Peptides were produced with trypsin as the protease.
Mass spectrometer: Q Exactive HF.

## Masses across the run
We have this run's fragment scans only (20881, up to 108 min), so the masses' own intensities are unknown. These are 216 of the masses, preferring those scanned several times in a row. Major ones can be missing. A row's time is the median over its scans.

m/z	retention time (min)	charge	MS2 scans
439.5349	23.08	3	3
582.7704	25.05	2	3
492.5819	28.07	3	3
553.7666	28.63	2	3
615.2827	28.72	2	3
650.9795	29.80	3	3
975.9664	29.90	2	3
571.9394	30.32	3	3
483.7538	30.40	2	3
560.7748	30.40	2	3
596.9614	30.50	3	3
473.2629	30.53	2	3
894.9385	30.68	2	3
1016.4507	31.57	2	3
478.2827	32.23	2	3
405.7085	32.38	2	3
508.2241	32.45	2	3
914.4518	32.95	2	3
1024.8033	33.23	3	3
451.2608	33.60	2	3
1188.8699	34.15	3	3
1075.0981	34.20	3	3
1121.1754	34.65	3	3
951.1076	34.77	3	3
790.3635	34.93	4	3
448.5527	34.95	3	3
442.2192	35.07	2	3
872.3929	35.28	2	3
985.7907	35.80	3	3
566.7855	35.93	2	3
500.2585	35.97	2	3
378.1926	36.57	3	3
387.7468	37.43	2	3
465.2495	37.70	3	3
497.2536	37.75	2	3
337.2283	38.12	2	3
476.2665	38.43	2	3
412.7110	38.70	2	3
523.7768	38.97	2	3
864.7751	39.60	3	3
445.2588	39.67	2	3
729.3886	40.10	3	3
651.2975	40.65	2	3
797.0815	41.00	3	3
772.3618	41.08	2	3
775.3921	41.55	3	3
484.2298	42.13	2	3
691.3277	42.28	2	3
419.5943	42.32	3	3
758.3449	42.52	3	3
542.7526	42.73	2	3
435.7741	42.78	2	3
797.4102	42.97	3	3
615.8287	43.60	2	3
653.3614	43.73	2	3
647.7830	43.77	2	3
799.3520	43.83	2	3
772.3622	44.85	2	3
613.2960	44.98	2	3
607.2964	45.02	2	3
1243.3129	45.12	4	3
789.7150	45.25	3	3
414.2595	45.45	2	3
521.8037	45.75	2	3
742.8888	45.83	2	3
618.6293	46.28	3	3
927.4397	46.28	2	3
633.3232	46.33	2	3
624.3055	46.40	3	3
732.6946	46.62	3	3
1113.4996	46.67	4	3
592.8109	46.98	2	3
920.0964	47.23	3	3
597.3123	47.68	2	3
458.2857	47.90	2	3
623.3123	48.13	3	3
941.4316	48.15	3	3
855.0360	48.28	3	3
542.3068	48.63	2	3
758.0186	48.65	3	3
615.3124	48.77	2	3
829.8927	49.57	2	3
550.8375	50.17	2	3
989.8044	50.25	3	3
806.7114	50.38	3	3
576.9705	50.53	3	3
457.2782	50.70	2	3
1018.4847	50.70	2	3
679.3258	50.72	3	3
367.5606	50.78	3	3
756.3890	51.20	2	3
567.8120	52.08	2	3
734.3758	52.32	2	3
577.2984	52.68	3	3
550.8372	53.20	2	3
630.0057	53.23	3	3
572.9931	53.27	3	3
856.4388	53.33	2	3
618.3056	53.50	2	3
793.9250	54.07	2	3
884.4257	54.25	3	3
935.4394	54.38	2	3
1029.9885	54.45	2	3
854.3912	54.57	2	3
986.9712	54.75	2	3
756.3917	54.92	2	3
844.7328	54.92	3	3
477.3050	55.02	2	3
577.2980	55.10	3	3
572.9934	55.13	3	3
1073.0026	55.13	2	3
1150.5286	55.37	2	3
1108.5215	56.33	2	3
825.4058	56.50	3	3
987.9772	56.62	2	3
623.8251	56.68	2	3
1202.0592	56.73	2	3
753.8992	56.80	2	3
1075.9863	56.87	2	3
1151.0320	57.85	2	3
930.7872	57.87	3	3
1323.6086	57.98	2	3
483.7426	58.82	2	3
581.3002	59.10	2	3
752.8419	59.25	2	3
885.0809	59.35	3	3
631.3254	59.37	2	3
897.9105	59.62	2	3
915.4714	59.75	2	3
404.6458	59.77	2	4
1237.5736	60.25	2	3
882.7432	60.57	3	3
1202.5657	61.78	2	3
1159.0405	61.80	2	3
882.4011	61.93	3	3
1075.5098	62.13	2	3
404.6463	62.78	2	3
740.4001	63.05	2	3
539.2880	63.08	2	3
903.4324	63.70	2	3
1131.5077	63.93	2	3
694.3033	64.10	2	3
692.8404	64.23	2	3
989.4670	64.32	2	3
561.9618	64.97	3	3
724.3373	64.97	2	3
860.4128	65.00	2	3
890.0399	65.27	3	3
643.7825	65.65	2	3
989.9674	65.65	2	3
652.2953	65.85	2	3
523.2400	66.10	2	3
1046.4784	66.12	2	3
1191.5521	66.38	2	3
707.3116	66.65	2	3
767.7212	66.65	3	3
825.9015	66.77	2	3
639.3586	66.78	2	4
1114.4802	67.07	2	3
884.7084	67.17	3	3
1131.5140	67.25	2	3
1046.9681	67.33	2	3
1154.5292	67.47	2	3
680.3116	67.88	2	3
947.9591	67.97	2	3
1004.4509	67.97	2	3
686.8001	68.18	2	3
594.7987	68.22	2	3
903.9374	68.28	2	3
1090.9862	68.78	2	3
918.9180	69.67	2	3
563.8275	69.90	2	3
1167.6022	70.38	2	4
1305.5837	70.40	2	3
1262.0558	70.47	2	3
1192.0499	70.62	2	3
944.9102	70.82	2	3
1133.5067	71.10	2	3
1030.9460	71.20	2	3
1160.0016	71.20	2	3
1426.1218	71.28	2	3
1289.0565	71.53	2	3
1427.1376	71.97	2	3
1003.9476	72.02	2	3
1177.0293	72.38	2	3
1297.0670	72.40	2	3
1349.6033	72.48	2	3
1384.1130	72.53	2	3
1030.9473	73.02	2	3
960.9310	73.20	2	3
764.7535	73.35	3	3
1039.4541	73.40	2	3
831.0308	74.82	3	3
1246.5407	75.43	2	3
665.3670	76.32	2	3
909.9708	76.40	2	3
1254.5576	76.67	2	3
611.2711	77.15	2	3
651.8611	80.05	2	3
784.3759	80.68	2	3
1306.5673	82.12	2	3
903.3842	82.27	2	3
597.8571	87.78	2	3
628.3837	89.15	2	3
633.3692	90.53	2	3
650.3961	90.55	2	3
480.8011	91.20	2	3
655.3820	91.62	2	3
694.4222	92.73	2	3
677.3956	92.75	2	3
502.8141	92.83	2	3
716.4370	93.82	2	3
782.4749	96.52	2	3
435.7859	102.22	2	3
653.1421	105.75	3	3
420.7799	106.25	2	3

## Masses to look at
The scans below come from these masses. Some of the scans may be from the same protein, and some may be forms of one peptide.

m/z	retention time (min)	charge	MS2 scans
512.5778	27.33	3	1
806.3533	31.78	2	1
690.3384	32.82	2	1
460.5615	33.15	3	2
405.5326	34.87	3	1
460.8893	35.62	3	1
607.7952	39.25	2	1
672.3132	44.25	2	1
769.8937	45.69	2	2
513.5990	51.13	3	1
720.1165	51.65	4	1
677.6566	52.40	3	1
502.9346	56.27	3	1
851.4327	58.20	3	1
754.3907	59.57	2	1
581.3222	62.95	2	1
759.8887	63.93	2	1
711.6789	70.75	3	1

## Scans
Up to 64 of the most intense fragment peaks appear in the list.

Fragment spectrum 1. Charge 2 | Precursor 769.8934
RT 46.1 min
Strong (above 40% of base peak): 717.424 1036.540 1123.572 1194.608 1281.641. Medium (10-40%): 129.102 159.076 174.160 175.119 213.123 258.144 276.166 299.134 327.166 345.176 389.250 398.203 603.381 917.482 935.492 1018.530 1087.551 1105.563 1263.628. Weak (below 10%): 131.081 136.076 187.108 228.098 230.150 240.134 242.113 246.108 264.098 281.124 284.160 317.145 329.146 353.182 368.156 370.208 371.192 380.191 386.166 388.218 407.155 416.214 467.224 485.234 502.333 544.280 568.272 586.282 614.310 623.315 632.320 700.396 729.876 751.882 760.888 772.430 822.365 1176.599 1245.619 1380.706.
Peaks accounted for:
- 175.119: y1
- 276.166: y2
- 389.250: y3
- 502.333: y4
- 603.381: y5
- 717.424: y6
- 935.492: y7
- 1036.540: y8
- 1123.572: y9
- 1194.608: y10
- 1281.641: y11
- 1380.706: y12
- 159.076: b2
- 258.144: b3
- 345.176: b4
- 416.214: b5
- 822.365: b8
- 1263.628: b12
- 700.396: y6-17
- 917.482: y7-18
- 1018.530: y8-18
- 1105.563: y9-18
- 1176.599: y10-18
- 632.320: y11-18(2+)
- 240.134: b3-18
- 327.166: b4-18
- 398.203: b5-18
- 485.234: b6-18
- 586.282: b7-18
- 1245.619: b12-18
- 131.081: a2
- 230.150: a3
- 388.218: a5
- 760.888: prec-18(2+)
- 187.108: internal VS
- 228.098: internal SAS-18
- 246.108: internal SAS
- 407.155: internal STW[Dioxidation]
Possible peptides: {"TGVSASTW[Dioxidation]NTIITR": "strong"}

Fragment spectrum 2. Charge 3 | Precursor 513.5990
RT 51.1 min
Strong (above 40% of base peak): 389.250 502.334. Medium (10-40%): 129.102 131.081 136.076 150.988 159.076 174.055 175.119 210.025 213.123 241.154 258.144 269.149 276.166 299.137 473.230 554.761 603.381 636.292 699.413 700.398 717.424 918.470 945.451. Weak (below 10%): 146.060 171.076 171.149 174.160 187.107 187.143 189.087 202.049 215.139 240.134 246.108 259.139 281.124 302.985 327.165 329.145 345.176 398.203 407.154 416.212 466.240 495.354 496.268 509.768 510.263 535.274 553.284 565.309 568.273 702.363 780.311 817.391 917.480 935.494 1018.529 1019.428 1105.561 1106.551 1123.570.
The same neutral mass as scan 1, in a different charge state, but 5 min later. Shared peaks include that scan's y1, y2, y3, y4, y5, y6, y7 and y9.
Peaks accounted for:
- 175.119: y1
- 276.166: y2
- 389.250: y3
- 502.334: y4
- 603.381: y5
- 717.424: y6
- 935.494: y7
- 1123.570: y9
- 159.076: b2
- 258.144: b3
- 345.176: b4
- 416.212: b5
- 259.139: y2-17
- 699.413: y6-18
- 700.398: y6-17
- 917.480: y7-18
- 918.470: y7-17
- 1018.529: y8-18
- 509.768: y8-18(2+)
- 510.263: y8-17(2+)
- 1105.561: y9-18
- 1106.551: y9-17
- 553.284: y9-18(2+)
- 240.134: b3-18
- 327.165: b4-18
- 398.203: b5-18
- 131.081: a2
- 171.076: internal ST-18
- 187.107: internal VS
- 187.143: internal TI-28
- 189.087: internal ST
- 215.139: internal TI
- 246.108: internal SAS
- 407.154: internal STW[Dioxidation]
Possible peptides: {"TGVSASTW[Dioxidation]NTIITR": "strong"}

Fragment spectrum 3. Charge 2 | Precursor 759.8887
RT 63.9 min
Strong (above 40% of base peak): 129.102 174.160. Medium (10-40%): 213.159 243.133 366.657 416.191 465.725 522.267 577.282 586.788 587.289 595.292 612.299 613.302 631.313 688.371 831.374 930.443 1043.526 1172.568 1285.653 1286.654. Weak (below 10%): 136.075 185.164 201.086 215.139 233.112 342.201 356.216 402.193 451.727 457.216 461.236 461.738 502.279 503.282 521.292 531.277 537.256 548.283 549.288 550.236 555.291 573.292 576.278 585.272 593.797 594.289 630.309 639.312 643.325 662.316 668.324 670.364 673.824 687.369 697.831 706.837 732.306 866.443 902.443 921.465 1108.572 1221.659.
Peaks accounted for:
- 233.112: y2
- 457.216: b5
- 585.272: b6
- 732.306: b7
- 366.657: b7(2+)
- 831.374: b8
- 416.191: b8(2+)
- 930.443: b9
- 465.725: b9(2+)
- 1043.526: b10
- 522.267: b10(2+)
- 1172.568: b11
- 586.788: b11(2+)
- 1285.653: b12
- 643.325: b12(2+)
- 866.443: b9-64
- 1108.572: b11-64
- 1221.659: b12-64
- 902.443: a9
- 342.201: internal VLE
- 356.216: internal LEL
- 587.289: b11(2+) isotope
- 1286.654: b12 isotope
Possible peptides: {"RGDGAQM[Oxidation]VVLELVD as its M+1 isotope": "very strong"}

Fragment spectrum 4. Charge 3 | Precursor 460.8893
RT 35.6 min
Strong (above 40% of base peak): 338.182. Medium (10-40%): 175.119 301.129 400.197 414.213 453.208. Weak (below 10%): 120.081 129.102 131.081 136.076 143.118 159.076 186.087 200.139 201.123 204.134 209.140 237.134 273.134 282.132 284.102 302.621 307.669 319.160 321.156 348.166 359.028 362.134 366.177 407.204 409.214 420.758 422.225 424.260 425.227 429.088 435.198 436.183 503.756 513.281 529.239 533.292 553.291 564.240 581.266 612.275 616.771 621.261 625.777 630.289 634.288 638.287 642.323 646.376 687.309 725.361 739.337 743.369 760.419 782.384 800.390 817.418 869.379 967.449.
Peaks accounted for:
- 175.119: y1
- 338.182: y2
- 453.208: y3
- 581.266: y4
- 638.287: y5
- 739.337: y6
- 967.449: y8
- 634.288: y10(2+)
- 414.213: b3
- 513.281: b4
- 642.323: b5
- 743.369: b6
- 800.390: b7
- 321.156: y2-17
- 435.198: y3-18
- 436.183: y3-17
- 564.240: y4-17
- 621.261: y5-17
- 625.777: y10-17(2+)
- 725.361: b6-18
- 782.384: b7-18
- 131.081: internal TG-28
- 159.076: internal TG
- 186.087: internal GQ
- 209.140: internal HV-28
- 237.134: internal HV
- 273.134: internal YH-28
- 301.129: internal YH
- 348.166: internal HVE-18
- 366.177: internal HVE
- 400.197: internal YHV
- 529.239: internal YHVE
- 136.076: Y immonium
Possible peptides: {"IYHVETGQN[Deamidated]YR": "very strong"}

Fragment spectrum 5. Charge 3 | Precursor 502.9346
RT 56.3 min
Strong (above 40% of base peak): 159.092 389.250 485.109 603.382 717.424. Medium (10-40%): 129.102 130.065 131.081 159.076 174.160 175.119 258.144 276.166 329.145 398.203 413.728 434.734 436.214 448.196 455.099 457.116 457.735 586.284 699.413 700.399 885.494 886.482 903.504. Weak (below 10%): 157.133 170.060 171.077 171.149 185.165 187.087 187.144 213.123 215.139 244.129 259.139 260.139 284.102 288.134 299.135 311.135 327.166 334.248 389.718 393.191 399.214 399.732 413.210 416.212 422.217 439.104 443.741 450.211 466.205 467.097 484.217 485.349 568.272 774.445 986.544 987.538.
Against scan 1, the neutral mass is about 31.99 Da lighter. The peaks in common include scan 1's b2, b3, b5, y1, y2, y3, y5 and y6. Shifted by that mass: that scan's y7 to 903.504.
Peaks accounted for:
- 175.119: y1
- 276.166: y2
- 389.250: y3
- 603.382: y5
- 717.424: y6
- 903.504: y7
- 159.076: b2
- 258.144: b3
- 416.212: b5
- 259.139: y2-17
- 699.413: y6-18
- 700.399: y6-17
- 885.494: y7-18
- 886.482: y7-17
- 443.741: y7-17(2+)
- 986.544: y8-18
- 327.166: b4-18
- 398.203: b5-18
- 586.284: b7-18
- 131.081: a2
- 187.144: internal TI-28
- 215.139: internal TI
- 244.129: internal GVS
- 260.139: internal TW-28
- 288.134: internal TW
- 159.092: W immonium
Possible peptides: {"TGVSASTWNTIITR": "very strong"}

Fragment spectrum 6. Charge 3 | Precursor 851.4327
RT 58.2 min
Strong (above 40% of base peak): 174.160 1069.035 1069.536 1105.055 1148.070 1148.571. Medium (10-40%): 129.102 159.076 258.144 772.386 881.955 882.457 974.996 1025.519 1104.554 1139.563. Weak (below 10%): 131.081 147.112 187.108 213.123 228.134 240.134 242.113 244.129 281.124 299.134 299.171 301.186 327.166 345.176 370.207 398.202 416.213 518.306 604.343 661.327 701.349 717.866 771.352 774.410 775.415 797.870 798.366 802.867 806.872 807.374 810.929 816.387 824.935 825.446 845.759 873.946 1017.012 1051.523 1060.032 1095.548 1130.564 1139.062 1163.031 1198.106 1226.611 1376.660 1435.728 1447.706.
Relative to scan 5, this peptide measures about 1045.49 Da heavier. Recurring here: that scan's b2, b3 and b5.
Peaks accounted for:
- 147.112: y1
- 661.327: y11(2+)
- 717.866: y12(2+)
- 774.410: y13(2+)
- 824.935: y14(2+)
- 881.955: y15(2+)
- 974.996: y16(2+)
- 1025.519: y17(2+)
- 1069.035: y18(2+)
- 1104.554: y19(2+)
- 1148.070: y20(2+)
- 159.076: b2
- 258.144: b3
- 345.176: b4
- 416.213: b5
- 129.102: y1-18
- 1017.012: y17-17(2+)
- 1095.548: y19-18(2+)
- 1139.062: y20-18(2+)
- 1139.563: y20-17(2+)
- 240.134: b3-18
- 327.166: b4-18
- 398.202: b5-18
- 131.081: a2
- 845.759: prec-17(3+)
- 244.129: internal GVS
- 882.457: y15(2+) isotope
- 1069.536: y18(2+) isotope
- 1105.055: y19(2+) isotope
- 1148.571: y20(2+) isotope
Possible peptides: {"TGVSASTWNTIITRESNWNSTVK": "very strong"}

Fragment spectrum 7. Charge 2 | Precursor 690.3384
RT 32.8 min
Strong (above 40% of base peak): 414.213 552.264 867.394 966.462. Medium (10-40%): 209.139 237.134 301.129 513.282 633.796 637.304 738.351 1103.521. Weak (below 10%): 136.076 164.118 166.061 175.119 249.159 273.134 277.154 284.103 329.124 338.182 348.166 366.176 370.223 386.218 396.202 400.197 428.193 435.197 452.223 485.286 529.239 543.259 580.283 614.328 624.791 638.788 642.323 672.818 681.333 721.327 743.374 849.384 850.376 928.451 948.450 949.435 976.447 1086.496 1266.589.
Against scan 4, this peptide measures about 0.98 Da lighter. Recurring here: scan 4's b3, b4, b5, b6, y1 and y2. Moved by the same mass: that scan's y3 to 452.223, y4 to 580.283, y5 to 637.304, y6 to 738.351, y8 to 966.462.
Peaks accounted for:
- 175.119: y1
- 338.182: y2
- 452.223: y3
- 580.283: y4
- 637.304: y5
- 738.351: y6
- 867.394: y7
- 966.462: y8
- 1103.521: y9
- 552.264: y9(2+)
- 1266.589: y10
- 633.796: y10(2+)
- 277.154: b2
- 414.213: b3
- 513.282: b4
- 642.323: b5
- 743.374: b6
- 928.451: b8
- 435.197: y3-17
- 721.327: y6-17
- 849.384: y7-18
- 948.450: y8-18
- 949.435: y8-17
- 1086.496: y9-17
- 543.259: y9-18(2+)
- 624.791: y10-18(2+)
- 396.202: b3-18
- 249.159: a2
- 386.218: a3
- 485.286: a4
- 614.328: a5
- 681.333: prec-18(2+)
- 209.139: internal HV-28
- 237.134: internal HV
- 273.134: internal YH-28
- 301.129: internal YH
- 348.166: internal HVE-18
- 366.176: internal HVE
- 400.197: internal YHV
- 529.239: internal YHVE
- 136.076: Y immonium
Possible peptides: {"IYHVETGQNYR": "very strong"}

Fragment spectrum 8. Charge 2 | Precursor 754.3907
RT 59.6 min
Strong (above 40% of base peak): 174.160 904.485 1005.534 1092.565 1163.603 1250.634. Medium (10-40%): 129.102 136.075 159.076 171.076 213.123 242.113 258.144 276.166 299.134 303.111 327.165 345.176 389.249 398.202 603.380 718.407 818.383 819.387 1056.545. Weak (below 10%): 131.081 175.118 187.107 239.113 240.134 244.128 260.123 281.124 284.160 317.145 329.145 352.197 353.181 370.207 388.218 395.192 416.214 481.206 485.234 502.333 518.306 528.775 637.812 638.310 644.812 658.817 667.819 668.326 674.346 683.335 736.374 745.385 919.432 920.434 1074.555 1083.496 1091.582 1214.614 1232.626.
Against scan 5, this peptide measures about 0.98 Da heavier. Shared peaks include scan 5's b2, b3, b5, y1, y2, y3 and y5. Moved by the same mass: that scan's y6 to 718.407, y7 to 904.485.
Peaks accounted for:
- 175.118: y1
- 276.166: y2
- 389.249: y3
- 502.333: y4
- 603.380: y5
- 718.407: y6
- 904.485: y7
- 1005.534: y8
- 1092.565: y9
- 1163.603: y10
- 1250.634: y11
- 159.076: b2
- 258.144: b3
- 345.176: b4
- 416.214: b5
- 1074.555: y9-18
- 240.134: b3-18
- 327.165: b4-18
- 398.202: b5-18
- 485.234: b6-18
- 131.081: a2
- 388.218: a5
- 745.385: prec-18(2+)
- 187.107: internal VS
- 242.113: internal AST-18
- 244.128: internal GVS
- 260.123: internal AST
Possible peptides: {"TGVSASTWN[Deamidated]TIITR": "very strong"}

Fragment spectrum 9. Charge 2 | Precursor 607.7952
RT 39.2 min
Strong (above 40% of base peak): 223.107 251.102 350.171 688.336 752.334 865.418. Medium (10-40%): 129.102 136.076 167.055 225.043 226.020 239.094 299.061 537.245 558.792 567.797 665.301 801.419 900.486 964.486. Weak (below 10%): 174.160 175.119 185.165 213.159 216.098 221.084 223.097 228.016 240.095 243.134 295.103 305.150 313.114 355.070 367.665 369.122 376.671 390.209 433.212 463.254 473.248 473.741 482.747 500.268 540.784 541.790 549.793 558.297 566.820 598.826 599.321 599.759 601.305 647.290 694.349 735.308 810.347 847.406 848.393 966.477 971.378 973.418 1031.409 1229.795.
Peaks accounted for:
- 175.119: y1
- 390.209: y3
- 537.245: y4
- 665.301: y5
- 752.334: y6
- 376.671: y6(2+)
- 865.418: y7
- 433.212: y7(2+)
- 964.486: y8
- 482.747: y8(2+)
- 251.102: b2
- 350.171: b3
- 463.254: b4
- 473.248: y4-64
- 601.305: y5-64
- 647.290: y5-18
- 688.336: y6-64
- 735.308: y6-17
- 367.665: y6-18(2+)
- 801.419: y7-64
- 847.406: y7-18
- 848.393: y7-17
- 900.486: y8-64
- 473.741: y8-18(2+)
- 223.107: a2
- 185.165: internal VL-28
- 213.159: internal VL
- 216.098: internal SQ
- 136.076: Y immonium
Possible peptides: {"SYVLSQM[Oxidation]QSR": "very strong"}

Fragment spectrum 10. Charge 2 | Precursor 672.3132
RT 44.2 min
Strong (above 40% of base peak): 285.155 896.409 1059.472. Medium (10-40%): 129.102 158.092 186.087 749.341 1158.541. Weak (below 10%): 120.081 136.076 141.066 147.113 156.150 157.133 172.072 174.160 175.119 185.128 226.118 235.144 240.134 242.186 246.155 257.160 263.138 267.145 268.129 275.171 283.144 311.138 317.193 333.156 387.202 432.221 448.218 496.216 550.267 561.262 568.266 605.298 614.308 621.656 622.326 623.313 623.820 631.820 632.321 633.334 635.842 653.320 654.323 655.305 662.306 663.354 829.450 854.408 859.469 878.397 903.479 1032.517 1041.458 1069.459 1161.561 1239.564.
Peaks accounted for:
- 175.119: y1
- 246.155: y2
- 317.193: y3
- 432.221: y4
- 561.262: y5
- 662.306: y6
- 749.341: y7
- 896.409: y8
- 1059.472: y9
- 1158.541: y10
- 186.087: b2
- 285.155: b3
- 448.218: b4
- 878.397: y8-18
- 1041.458: y9-18
- 267.145: b3-18
- 268.129: b3-17
- 158.092: a2
- 257.160: a3
- 235.144: internal VY-28
- 263.138: internal VY
- 283.144: internal YF-28
- 311.138: internal YF
- 120.081: F immonium
- 136.076: Y immonium
Possible peptides: {"NAVYFSTEDAAR": "very strong"}

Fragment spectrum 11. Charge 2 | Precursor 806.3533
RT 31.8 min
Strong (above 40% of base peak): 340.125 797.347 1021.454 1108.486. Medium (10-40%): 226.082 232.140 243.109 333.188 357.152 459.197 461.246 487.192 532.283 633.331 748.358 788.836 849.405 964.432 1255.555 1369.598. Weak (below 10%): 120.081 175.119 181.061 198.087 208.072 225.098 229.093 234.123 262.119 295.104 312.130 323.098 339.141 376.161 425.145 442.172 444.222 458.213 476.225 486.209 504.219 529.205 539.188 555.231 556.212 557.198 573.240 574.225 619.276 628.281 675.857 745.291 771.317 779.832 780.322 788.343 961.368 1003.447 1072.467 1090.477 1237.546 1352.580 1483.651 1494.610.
Peaks accounted for:
- 175.119: y1
- 232.140: y2
- 333.188: y3
- 461.246: y4
- 532.283: y5
- 633.331: y6
- 748.358: y7
- 849.405: y8
- 964.432: y9
- 1021.454: y10
- 1108.486: y11
- 1255.555: y12
- 628.281: y12(2+)
- 1369.598: y13
- 1483.651: y14
- 243.109: b2
- 357.152: b3
- 504.219: b4
- 444.222: y4-17
- 1003.447: y10-18
- 1090.477: y11-18
- 1237.546: y12-18
- 619.276: y12-18(2+)
- 1352.580: y13-17
- 225.098: b2-18
- 226.082: b2-17
- 339.141: b3-18
- 340.125: b3-17
- 486.209: b4-18
- 487.192: b4-17
- 573.240: b5-18
- 574.225: b5-17
- 745.291: b7-18
- 961.368: b9-18
- 476.225: a4
- 797.347: prec-18(2+)
- 229.093: internal NN
- 234.123: internal NF-28
- 262.119: internal NF
- 376.161: internal NNF
- 120.081: F immonium
Possible peptides: {"QNNFSGDTDTAQTGR": "very strong"}

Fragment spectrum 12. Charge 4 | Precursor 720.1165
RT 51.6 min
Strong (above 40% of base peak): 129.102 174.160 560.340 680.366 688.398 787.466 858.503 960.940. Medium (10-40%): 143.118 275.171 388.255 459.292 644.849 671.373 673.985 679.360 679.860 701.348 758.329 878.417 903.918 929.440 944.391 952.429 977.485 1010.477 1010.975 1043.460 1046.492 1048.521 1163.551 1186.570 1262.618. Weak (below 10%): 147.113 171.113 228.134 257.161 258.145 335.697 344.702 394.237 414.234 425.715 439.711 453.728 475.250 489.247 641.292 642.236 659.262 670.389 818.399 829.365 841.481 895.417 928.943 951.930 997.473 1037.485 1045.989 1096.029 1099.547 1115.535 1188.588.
Peaks accounted for:
- 147.113: y1
- 275.171: y2
- 388.255: y3
- 459.292: y4
- 560.340: y5
- 688.398: y6
- 344.702: y6(2+)
- 787.466: y7
- 394.237: y7(2+)
- 858.503: y8
- 878.417: b8
- 439.711: b8(2+)
- 977.485: b9
- 489.247: b9(2+)
- 1048.521: b10
- 1163.551: b11
- 1262.618: b12
- 903.918: b17(2+)
- 960.940: b18(2+)
- 1010.477: b19(2+)
- 673.985: b19(3+)
- 1045.989: b20(2+)
- 129.102: y1-18
- 257.161: y2-18
- 258.145: y2-17
- 670.389: y6-18
- 671.373: y6-17
- 335.697: y6-18(2+)
- 841.481: y8-17
- 1099.547: b11-64
- 951.930: b18-18(2+)
- 952.429: b18-17(2+)
- 1037.485: b20-17(2+)
- 143.118: internal VA-28
- 171.113: internal VA
- 228.134: internal VQ
- 414.234: internal ADVK
- 1010.975: b19(2+) isotope
- 1046.492: b20(2+) isotope
Possible peptides: {"AAAFM[Oxidation]RDVVADVKEDGDNVAVQTALQK": "very strong"}

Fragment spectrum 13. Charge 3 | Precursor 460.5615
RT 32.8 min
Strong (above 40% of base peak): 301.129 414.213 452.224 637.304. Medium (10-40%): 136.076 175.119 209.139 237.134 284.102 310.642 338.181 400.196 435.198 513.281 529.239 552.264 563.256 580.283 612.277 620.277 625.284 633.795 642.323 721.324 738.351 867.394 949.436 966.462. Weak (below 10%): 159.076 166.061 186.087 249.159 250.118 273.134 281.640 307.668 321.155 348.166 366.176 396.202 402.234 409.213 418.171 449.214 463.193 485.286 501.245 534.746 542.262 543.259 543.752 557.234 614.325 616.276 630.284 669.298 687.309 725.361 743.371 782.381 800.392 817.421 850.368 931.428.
The same neutral mass as scan 7, at another charge and at about the same time. The peaks in common include scan 7's y3, y4, y5, y6, y7, y8, y9(2+) and y10(2+).
Peaks accounted for:
- 175.119: y1
- 338.181: y2
- 452.224: y3
- 580.283: y4
- 637.304: y5
- 738.351: y6
- 867.394: y7
- 966.462: y8
- 552.264: y9(2+)
- 633.795: y10(2+)
- 414.213: b3
- 513.281: b4
- 642.323: b5
- 743.371: b6
- 800.392: b7
- 321.155: y2-17
- 435.198: y3-17
- 563.256: y4-17
- 620.277: y5-17
- 310.642: y5-17(2+)
- 721.324: y6-17
- 850.368: y7-17
- 949.436: y8-17
- 543.259: y9-18(2+)
- 543.752: y9-17(2+)
- 625.284: y10-17(2+)
- 396.202: b3-18
- 725.361: b6-18
- 782.381: b7-18
- 249.159: a2
- 485.286: a4
- 614.325: a5
- 159.076: internal TG
- 186.087: internal GQ
- 209.139: internal HV-28
- 237.134: internal HV
- 273.134: internal YH-28
- 301.129: internal YH
- 348.166: internal HVE-18
- 366.176: internal HVE
- 400.196: internal YHV
- 463.193: internal GQNY
- 529.239: internal YHVE
- 136.076: Y immonium
Possible peptides: {"IYHVETGQNYR": "very strong"}

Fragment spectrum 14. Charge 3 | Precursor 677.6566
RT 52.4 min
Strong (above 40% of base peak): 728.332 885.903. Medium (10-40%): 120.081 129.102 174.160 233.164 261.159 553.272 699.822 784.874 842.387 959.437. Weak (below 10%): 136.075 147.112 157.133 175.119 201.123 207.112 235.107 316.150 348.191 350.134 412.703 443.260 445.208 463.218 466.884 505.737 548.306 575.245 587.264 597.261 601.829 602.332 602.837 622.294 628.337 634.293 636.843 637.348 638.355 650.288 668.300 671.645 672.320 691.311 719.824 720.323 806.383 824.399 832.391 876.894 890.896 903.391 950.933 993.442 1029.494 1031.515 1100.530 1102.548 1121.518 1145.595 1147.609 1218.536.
Peaks accounted for:
- 175.119: y1
- 553.272: y5
- 668.300: y6
- 824.399: y7
- 412.703: y7(2+)
- 505.737: y9(2+)
- 587.264: y10(2+)
- 699.822: y12(2+)
- 728.332: y13(2+)
- 784.874: y14(2+)
- 842.387: y15(2+)
- 885.903: y16(2+)
- 959.437: y17(2+)
- 261.159: b2
- 348.191: b3
- 463.218: b4
- 650.288: y6-18
- 806.383: y7-18
- 993.442: y9-17
- 691.311: y12-17(2+)
- 719.824: y13-17(2+)
- 876.894: y16-18(2+)
- 950.933: y17-17(2+)
- 445.208: b4-18
- 233.164: a2
- 671.645: prec-18(3+)
- 207.112: internal FS-28
- 235.107: internal FS
- 316.150: internal SDL
- 350.134: internal FSD
- 575.245: internal PQYAD
- 120.081: F immonium
- 136.075: Y immonium
Possible peptides: {"LFSDLGPQYADRN[Deamidated]GGYTR": "very strong"}

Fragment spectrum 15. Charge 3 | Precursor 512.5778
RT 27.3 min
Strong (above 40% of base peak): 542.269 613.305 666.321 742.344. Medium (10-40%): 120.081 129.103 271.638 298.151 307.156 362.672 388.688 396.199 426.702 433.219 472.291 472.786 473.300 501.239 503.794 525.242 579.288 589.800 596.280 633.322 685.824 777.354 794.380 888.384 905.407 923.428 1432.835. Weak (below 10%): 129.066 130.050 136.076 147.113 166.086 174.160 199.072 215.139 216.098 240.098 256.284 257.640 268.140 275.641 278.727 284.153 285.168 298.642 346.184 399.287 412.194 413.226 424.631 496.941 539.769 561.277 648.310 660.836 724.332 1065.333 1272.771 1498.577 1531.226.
Peaks accounted for:
- 166.086: y1
- 579.288: y4
- 666.321: y5
- 794.380: y6
- 923.428: y7
- 285.168: b2
- 413.226: b3
- 542.269: b4
- 271.638: b4(2+)
- 613.305: b5
- 307.156: b5(2+)
- 742.344: b6
- 685.824: b11(2+)
- 433.219: y3-17
- 561.277: y4-18
- 648.310: y5-18
- 777.354: y6-17
- 388.688: y6-18(2+)
- 905.407: y7-18
- 268.140: b2-17
- 396.199: b3-17
- 525.242: b4-17
- 596.280: b5-17
- 298.151: b5-18(2+)
- 298.642: b5-17(2+)
- 724.332: b6-18
- 362.672: b6-18(2+)
- 426.702: b7-18(2+)
- 216.098: internal QS
- 501.239: internal QSER
- 120.081: F immonium
Possible peptides: {"QRQEAEQSERQF": "very strong"}

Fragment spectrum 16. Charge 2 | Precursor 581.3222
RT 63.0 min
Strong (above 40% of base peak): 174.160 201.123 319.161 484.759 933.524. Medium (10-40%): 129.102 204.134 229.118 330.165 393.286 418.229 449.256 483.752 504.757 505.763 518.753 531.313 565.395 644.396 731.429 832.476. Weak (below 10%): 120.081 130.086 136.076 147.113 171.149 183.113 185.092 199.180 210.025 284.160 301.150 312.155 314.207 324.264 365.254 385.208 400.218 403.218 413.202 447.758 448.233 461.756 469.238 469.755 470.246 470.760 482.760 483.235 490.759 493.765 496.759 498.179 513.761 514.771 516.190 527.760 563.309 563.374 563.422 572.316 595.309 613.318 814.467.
Peaks accounted for:
- 147.113: y1
- 204.134: y2
- 319.161: y3
- 418.229: y4
- 531.313: y5
- 644.396: y6
- 731.429: y7
- 832.476: y8
- 933.524: y9
- 229.118: b2
- 330.165: b3
- 129.102: y1-18
- 130.086: y1-17
- 301.150: y3-18
- 400.218: y4-18
- 814.467: y8-18
- 312.155: b3-18
- 413.202: b4-18
- 613.318: b6-18
- 201.123: a2
- 572.316: prec-18(2+)
- 314.207: internal SLI
- 385.208: internal IVN[Deamidated]G
- 403.218: internal LTTS
Possible peptides: {"DLTTSLIVN[Deamidated]GK": "very strong"}

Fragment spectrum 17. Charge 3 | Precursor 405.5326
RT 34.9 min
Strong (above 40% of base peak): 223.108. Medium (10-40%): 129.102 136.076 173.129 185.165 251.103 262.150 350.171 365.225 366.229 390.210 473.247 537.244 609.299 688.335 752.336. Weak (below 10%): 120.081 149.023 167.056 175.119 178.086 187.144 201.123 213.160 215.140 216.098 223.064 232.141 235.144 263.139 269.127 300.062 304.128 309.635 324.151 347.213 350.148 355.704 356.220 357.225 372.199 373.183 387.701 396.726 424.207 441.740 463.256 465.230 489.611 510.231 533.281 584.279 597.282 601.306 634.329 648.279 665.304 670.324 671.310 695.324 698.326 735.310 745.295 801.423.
The same neutral mass as scan 9, at another charge, but 4 min earlier. Shared peaks include scan 9's b2, b3, b4, y1, y3, y4, y5 and y6.
Peaks accounted for:
- 175.119: y1
- 262.150: y2
- 390.210: y3
- 537.244: y4
- 269.127: y4(2+)
- 665.304: y5
- 752.336: y6
- 251.103: b2
- 350.171: b3
- 463.256: b4
- 372.199: y3-18
- 373.183: y3-17
- 473.247: y4-64
- 601.306: y5-64
- 648.279: y5-17
- 324.151: y5-18(2+)
- 688.335: y6-64
- 735.310: y6-17
- 801.423: y7-64
- 424.207: y7-18(2+)
- 223.108: a2
- 173.129: internal LS-28
- 185.165: internal VL-28
- 201.123: internal LS
- 213.160: internal VL
- 216.098: internal SQ
- 235.144: internal YV-28
- 263.139: internal YV
- 136.076: Y immonium
Possible peptides: {"SYVLSQM[Oxidation]QSR": "very strong"}

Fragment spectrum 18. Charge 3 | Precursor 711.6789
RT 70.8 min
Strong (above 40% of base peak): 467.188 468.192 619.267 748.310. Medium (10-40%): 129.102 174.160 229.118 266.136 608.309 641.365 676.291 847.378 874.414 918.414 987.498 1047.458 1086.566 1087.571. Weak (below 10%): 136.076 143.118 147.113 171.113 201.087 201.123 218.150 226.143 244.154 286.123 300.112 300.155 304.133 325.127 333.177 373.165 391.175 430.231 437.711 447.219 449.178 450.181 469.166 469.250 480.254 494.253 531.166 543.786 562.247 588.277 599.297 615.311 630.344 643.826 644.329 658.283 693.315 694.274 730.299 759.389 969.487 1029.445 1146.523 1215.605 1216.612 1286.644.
Peaks accounted for:
- 147.113: y1
- 218.150: y2
- 333.177: y3
- 447.219: y4
- 562.247: y5
- 619.267: y6
- 748.310: y7
- 847.378: y8
- 918.414: y9
- 1047.458: y10
- 1146.523: y11
- 430.231: b4
- 630.344: b6
- 759.389: b7
- 874.414: b8
- 437.711: b8(2+)
- 987.498: b9
- 494.253: b9(2+)
- 1086.566: b10
- 543.786: b10(2+)
- 1215.605: b11
- 608.309: b11(2+)
- 1286.644: b12
- 643.826: b12(2+)
- 129.102: y1-18
- 201.123: y2-17
- 730.299: y7-18
- 1029.445: y10-18
- 969.487: b9-18
- 599.297: b11-18(2+)
- 143.118: internal AV-28
- 171.113: internal AV
- 201.087: internal EA
- 229.118: internal DI
- 300.155: internal VEA
- 644.329: b12(2+) isotope
- 1087.571: b10 isotope
Possible peptides: {"KSVDSLEDIVEAVEGDNDAK": "very strong"}

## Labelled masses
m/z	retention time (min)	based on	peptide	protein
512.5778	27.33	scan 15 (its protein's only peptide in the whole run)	QRQEAEQSERQF	purE (rests on one peptide)
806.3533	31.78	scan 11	QNNFSGDTDTAQTGR	Prophage Lp1 protein 66 lipoprotein (A0AAW3RBH5)
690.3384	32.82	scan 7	IYHVETGQNYR	Prophage Lp1 protein 66 lipoprotein (A0AAW3RBH5)
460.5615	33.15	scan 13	IYHVETGQNYR	Prophage Lp1 protein 66 lipoprotein (A0AAW3RBH5)
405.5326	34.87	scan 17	SYVLSQM[Oxidation]QSR	Aggregation promoting factor (A0A0G9GVP9)
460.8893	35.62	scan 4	IYHVETGQN[Deamidated]YR	Prophage Lp1 protein 66 lipoprotein (A0AAW3RBH5)
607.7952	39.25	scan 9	SYVLSQM[Oxidation]QSR	Aggregation promoting factor (A0A0G9GVP9)
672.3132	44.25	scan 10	NAVYFSTEDAAR	Prophage Lp1 protein 66 lipoprotein (A0AAW3RBH5)
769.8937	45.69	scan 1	TGVSASTW[Dioxidation]NTIITR	Aggregation promoting factor (A0A0G9GVP9)
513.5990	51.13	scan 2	TGVSASTW[Dioxidation]NTIITR	Aggregation promoting factor (A0A0G9GVP9)
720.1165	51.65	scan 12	AAAFM[Oxidation]RDVVADVKEDGDNVAVQTALQK	rplQ
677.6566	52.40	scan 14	LFSDLGPQYADRN[Deamidated]GGYTR	rplQ
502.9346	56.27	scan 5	TGVSASTWNTIITR	Aggregation promoting factor (A0A0G9GVP9)
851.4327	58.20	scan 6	TGVSASTWNTIITRESNWNSTVK	Aggregation promoting factor (A0A0G9GVP9)
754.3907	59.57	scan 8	TGVSASTWN[Deamidated]TIITR	Aggregation promoting factor (A0A0G9GVP9)
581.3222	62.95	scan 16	DLTTSLIVN[Deamidated]GK	rplQ
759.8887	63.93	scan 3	RGDGAQM[Oxidation]VVLELVD as its M+1 isotope	rplQ
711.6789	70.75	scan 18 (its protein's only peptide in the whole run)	KSVDSLEDIVEAVEGDNDAK	rpsB (rests on one peptide)

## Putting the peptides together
- Scans 1, 2, 5, 6, 8, 9 and 17: 3 peptides of Aggregation promoting factor (Lp19_1744, A0A0G9GVP9, Lactiplantibacillus plantarum). These scans cover residues 194-226 of its 267 residues.
- Scans 3, 12, 14 and 16: 4 peptides of Large ribosomal subunit protein bL17 (rplQ, Q88XV9, Lactiplantibacillus plantarum). These scans cover residues 19-29, 62-106 and 114-127 of its 127 residues.
- Scans 4, 7, 10, 11 and 13: 3 peptides of Prophage Lp1 protein 66 lipoprotein (NAB2_2351, A0AAW3RBH5, Lactiplantibacillus plantarum). These scans cover residues 164-178, 187-197 and 202-213 of its 222 residues.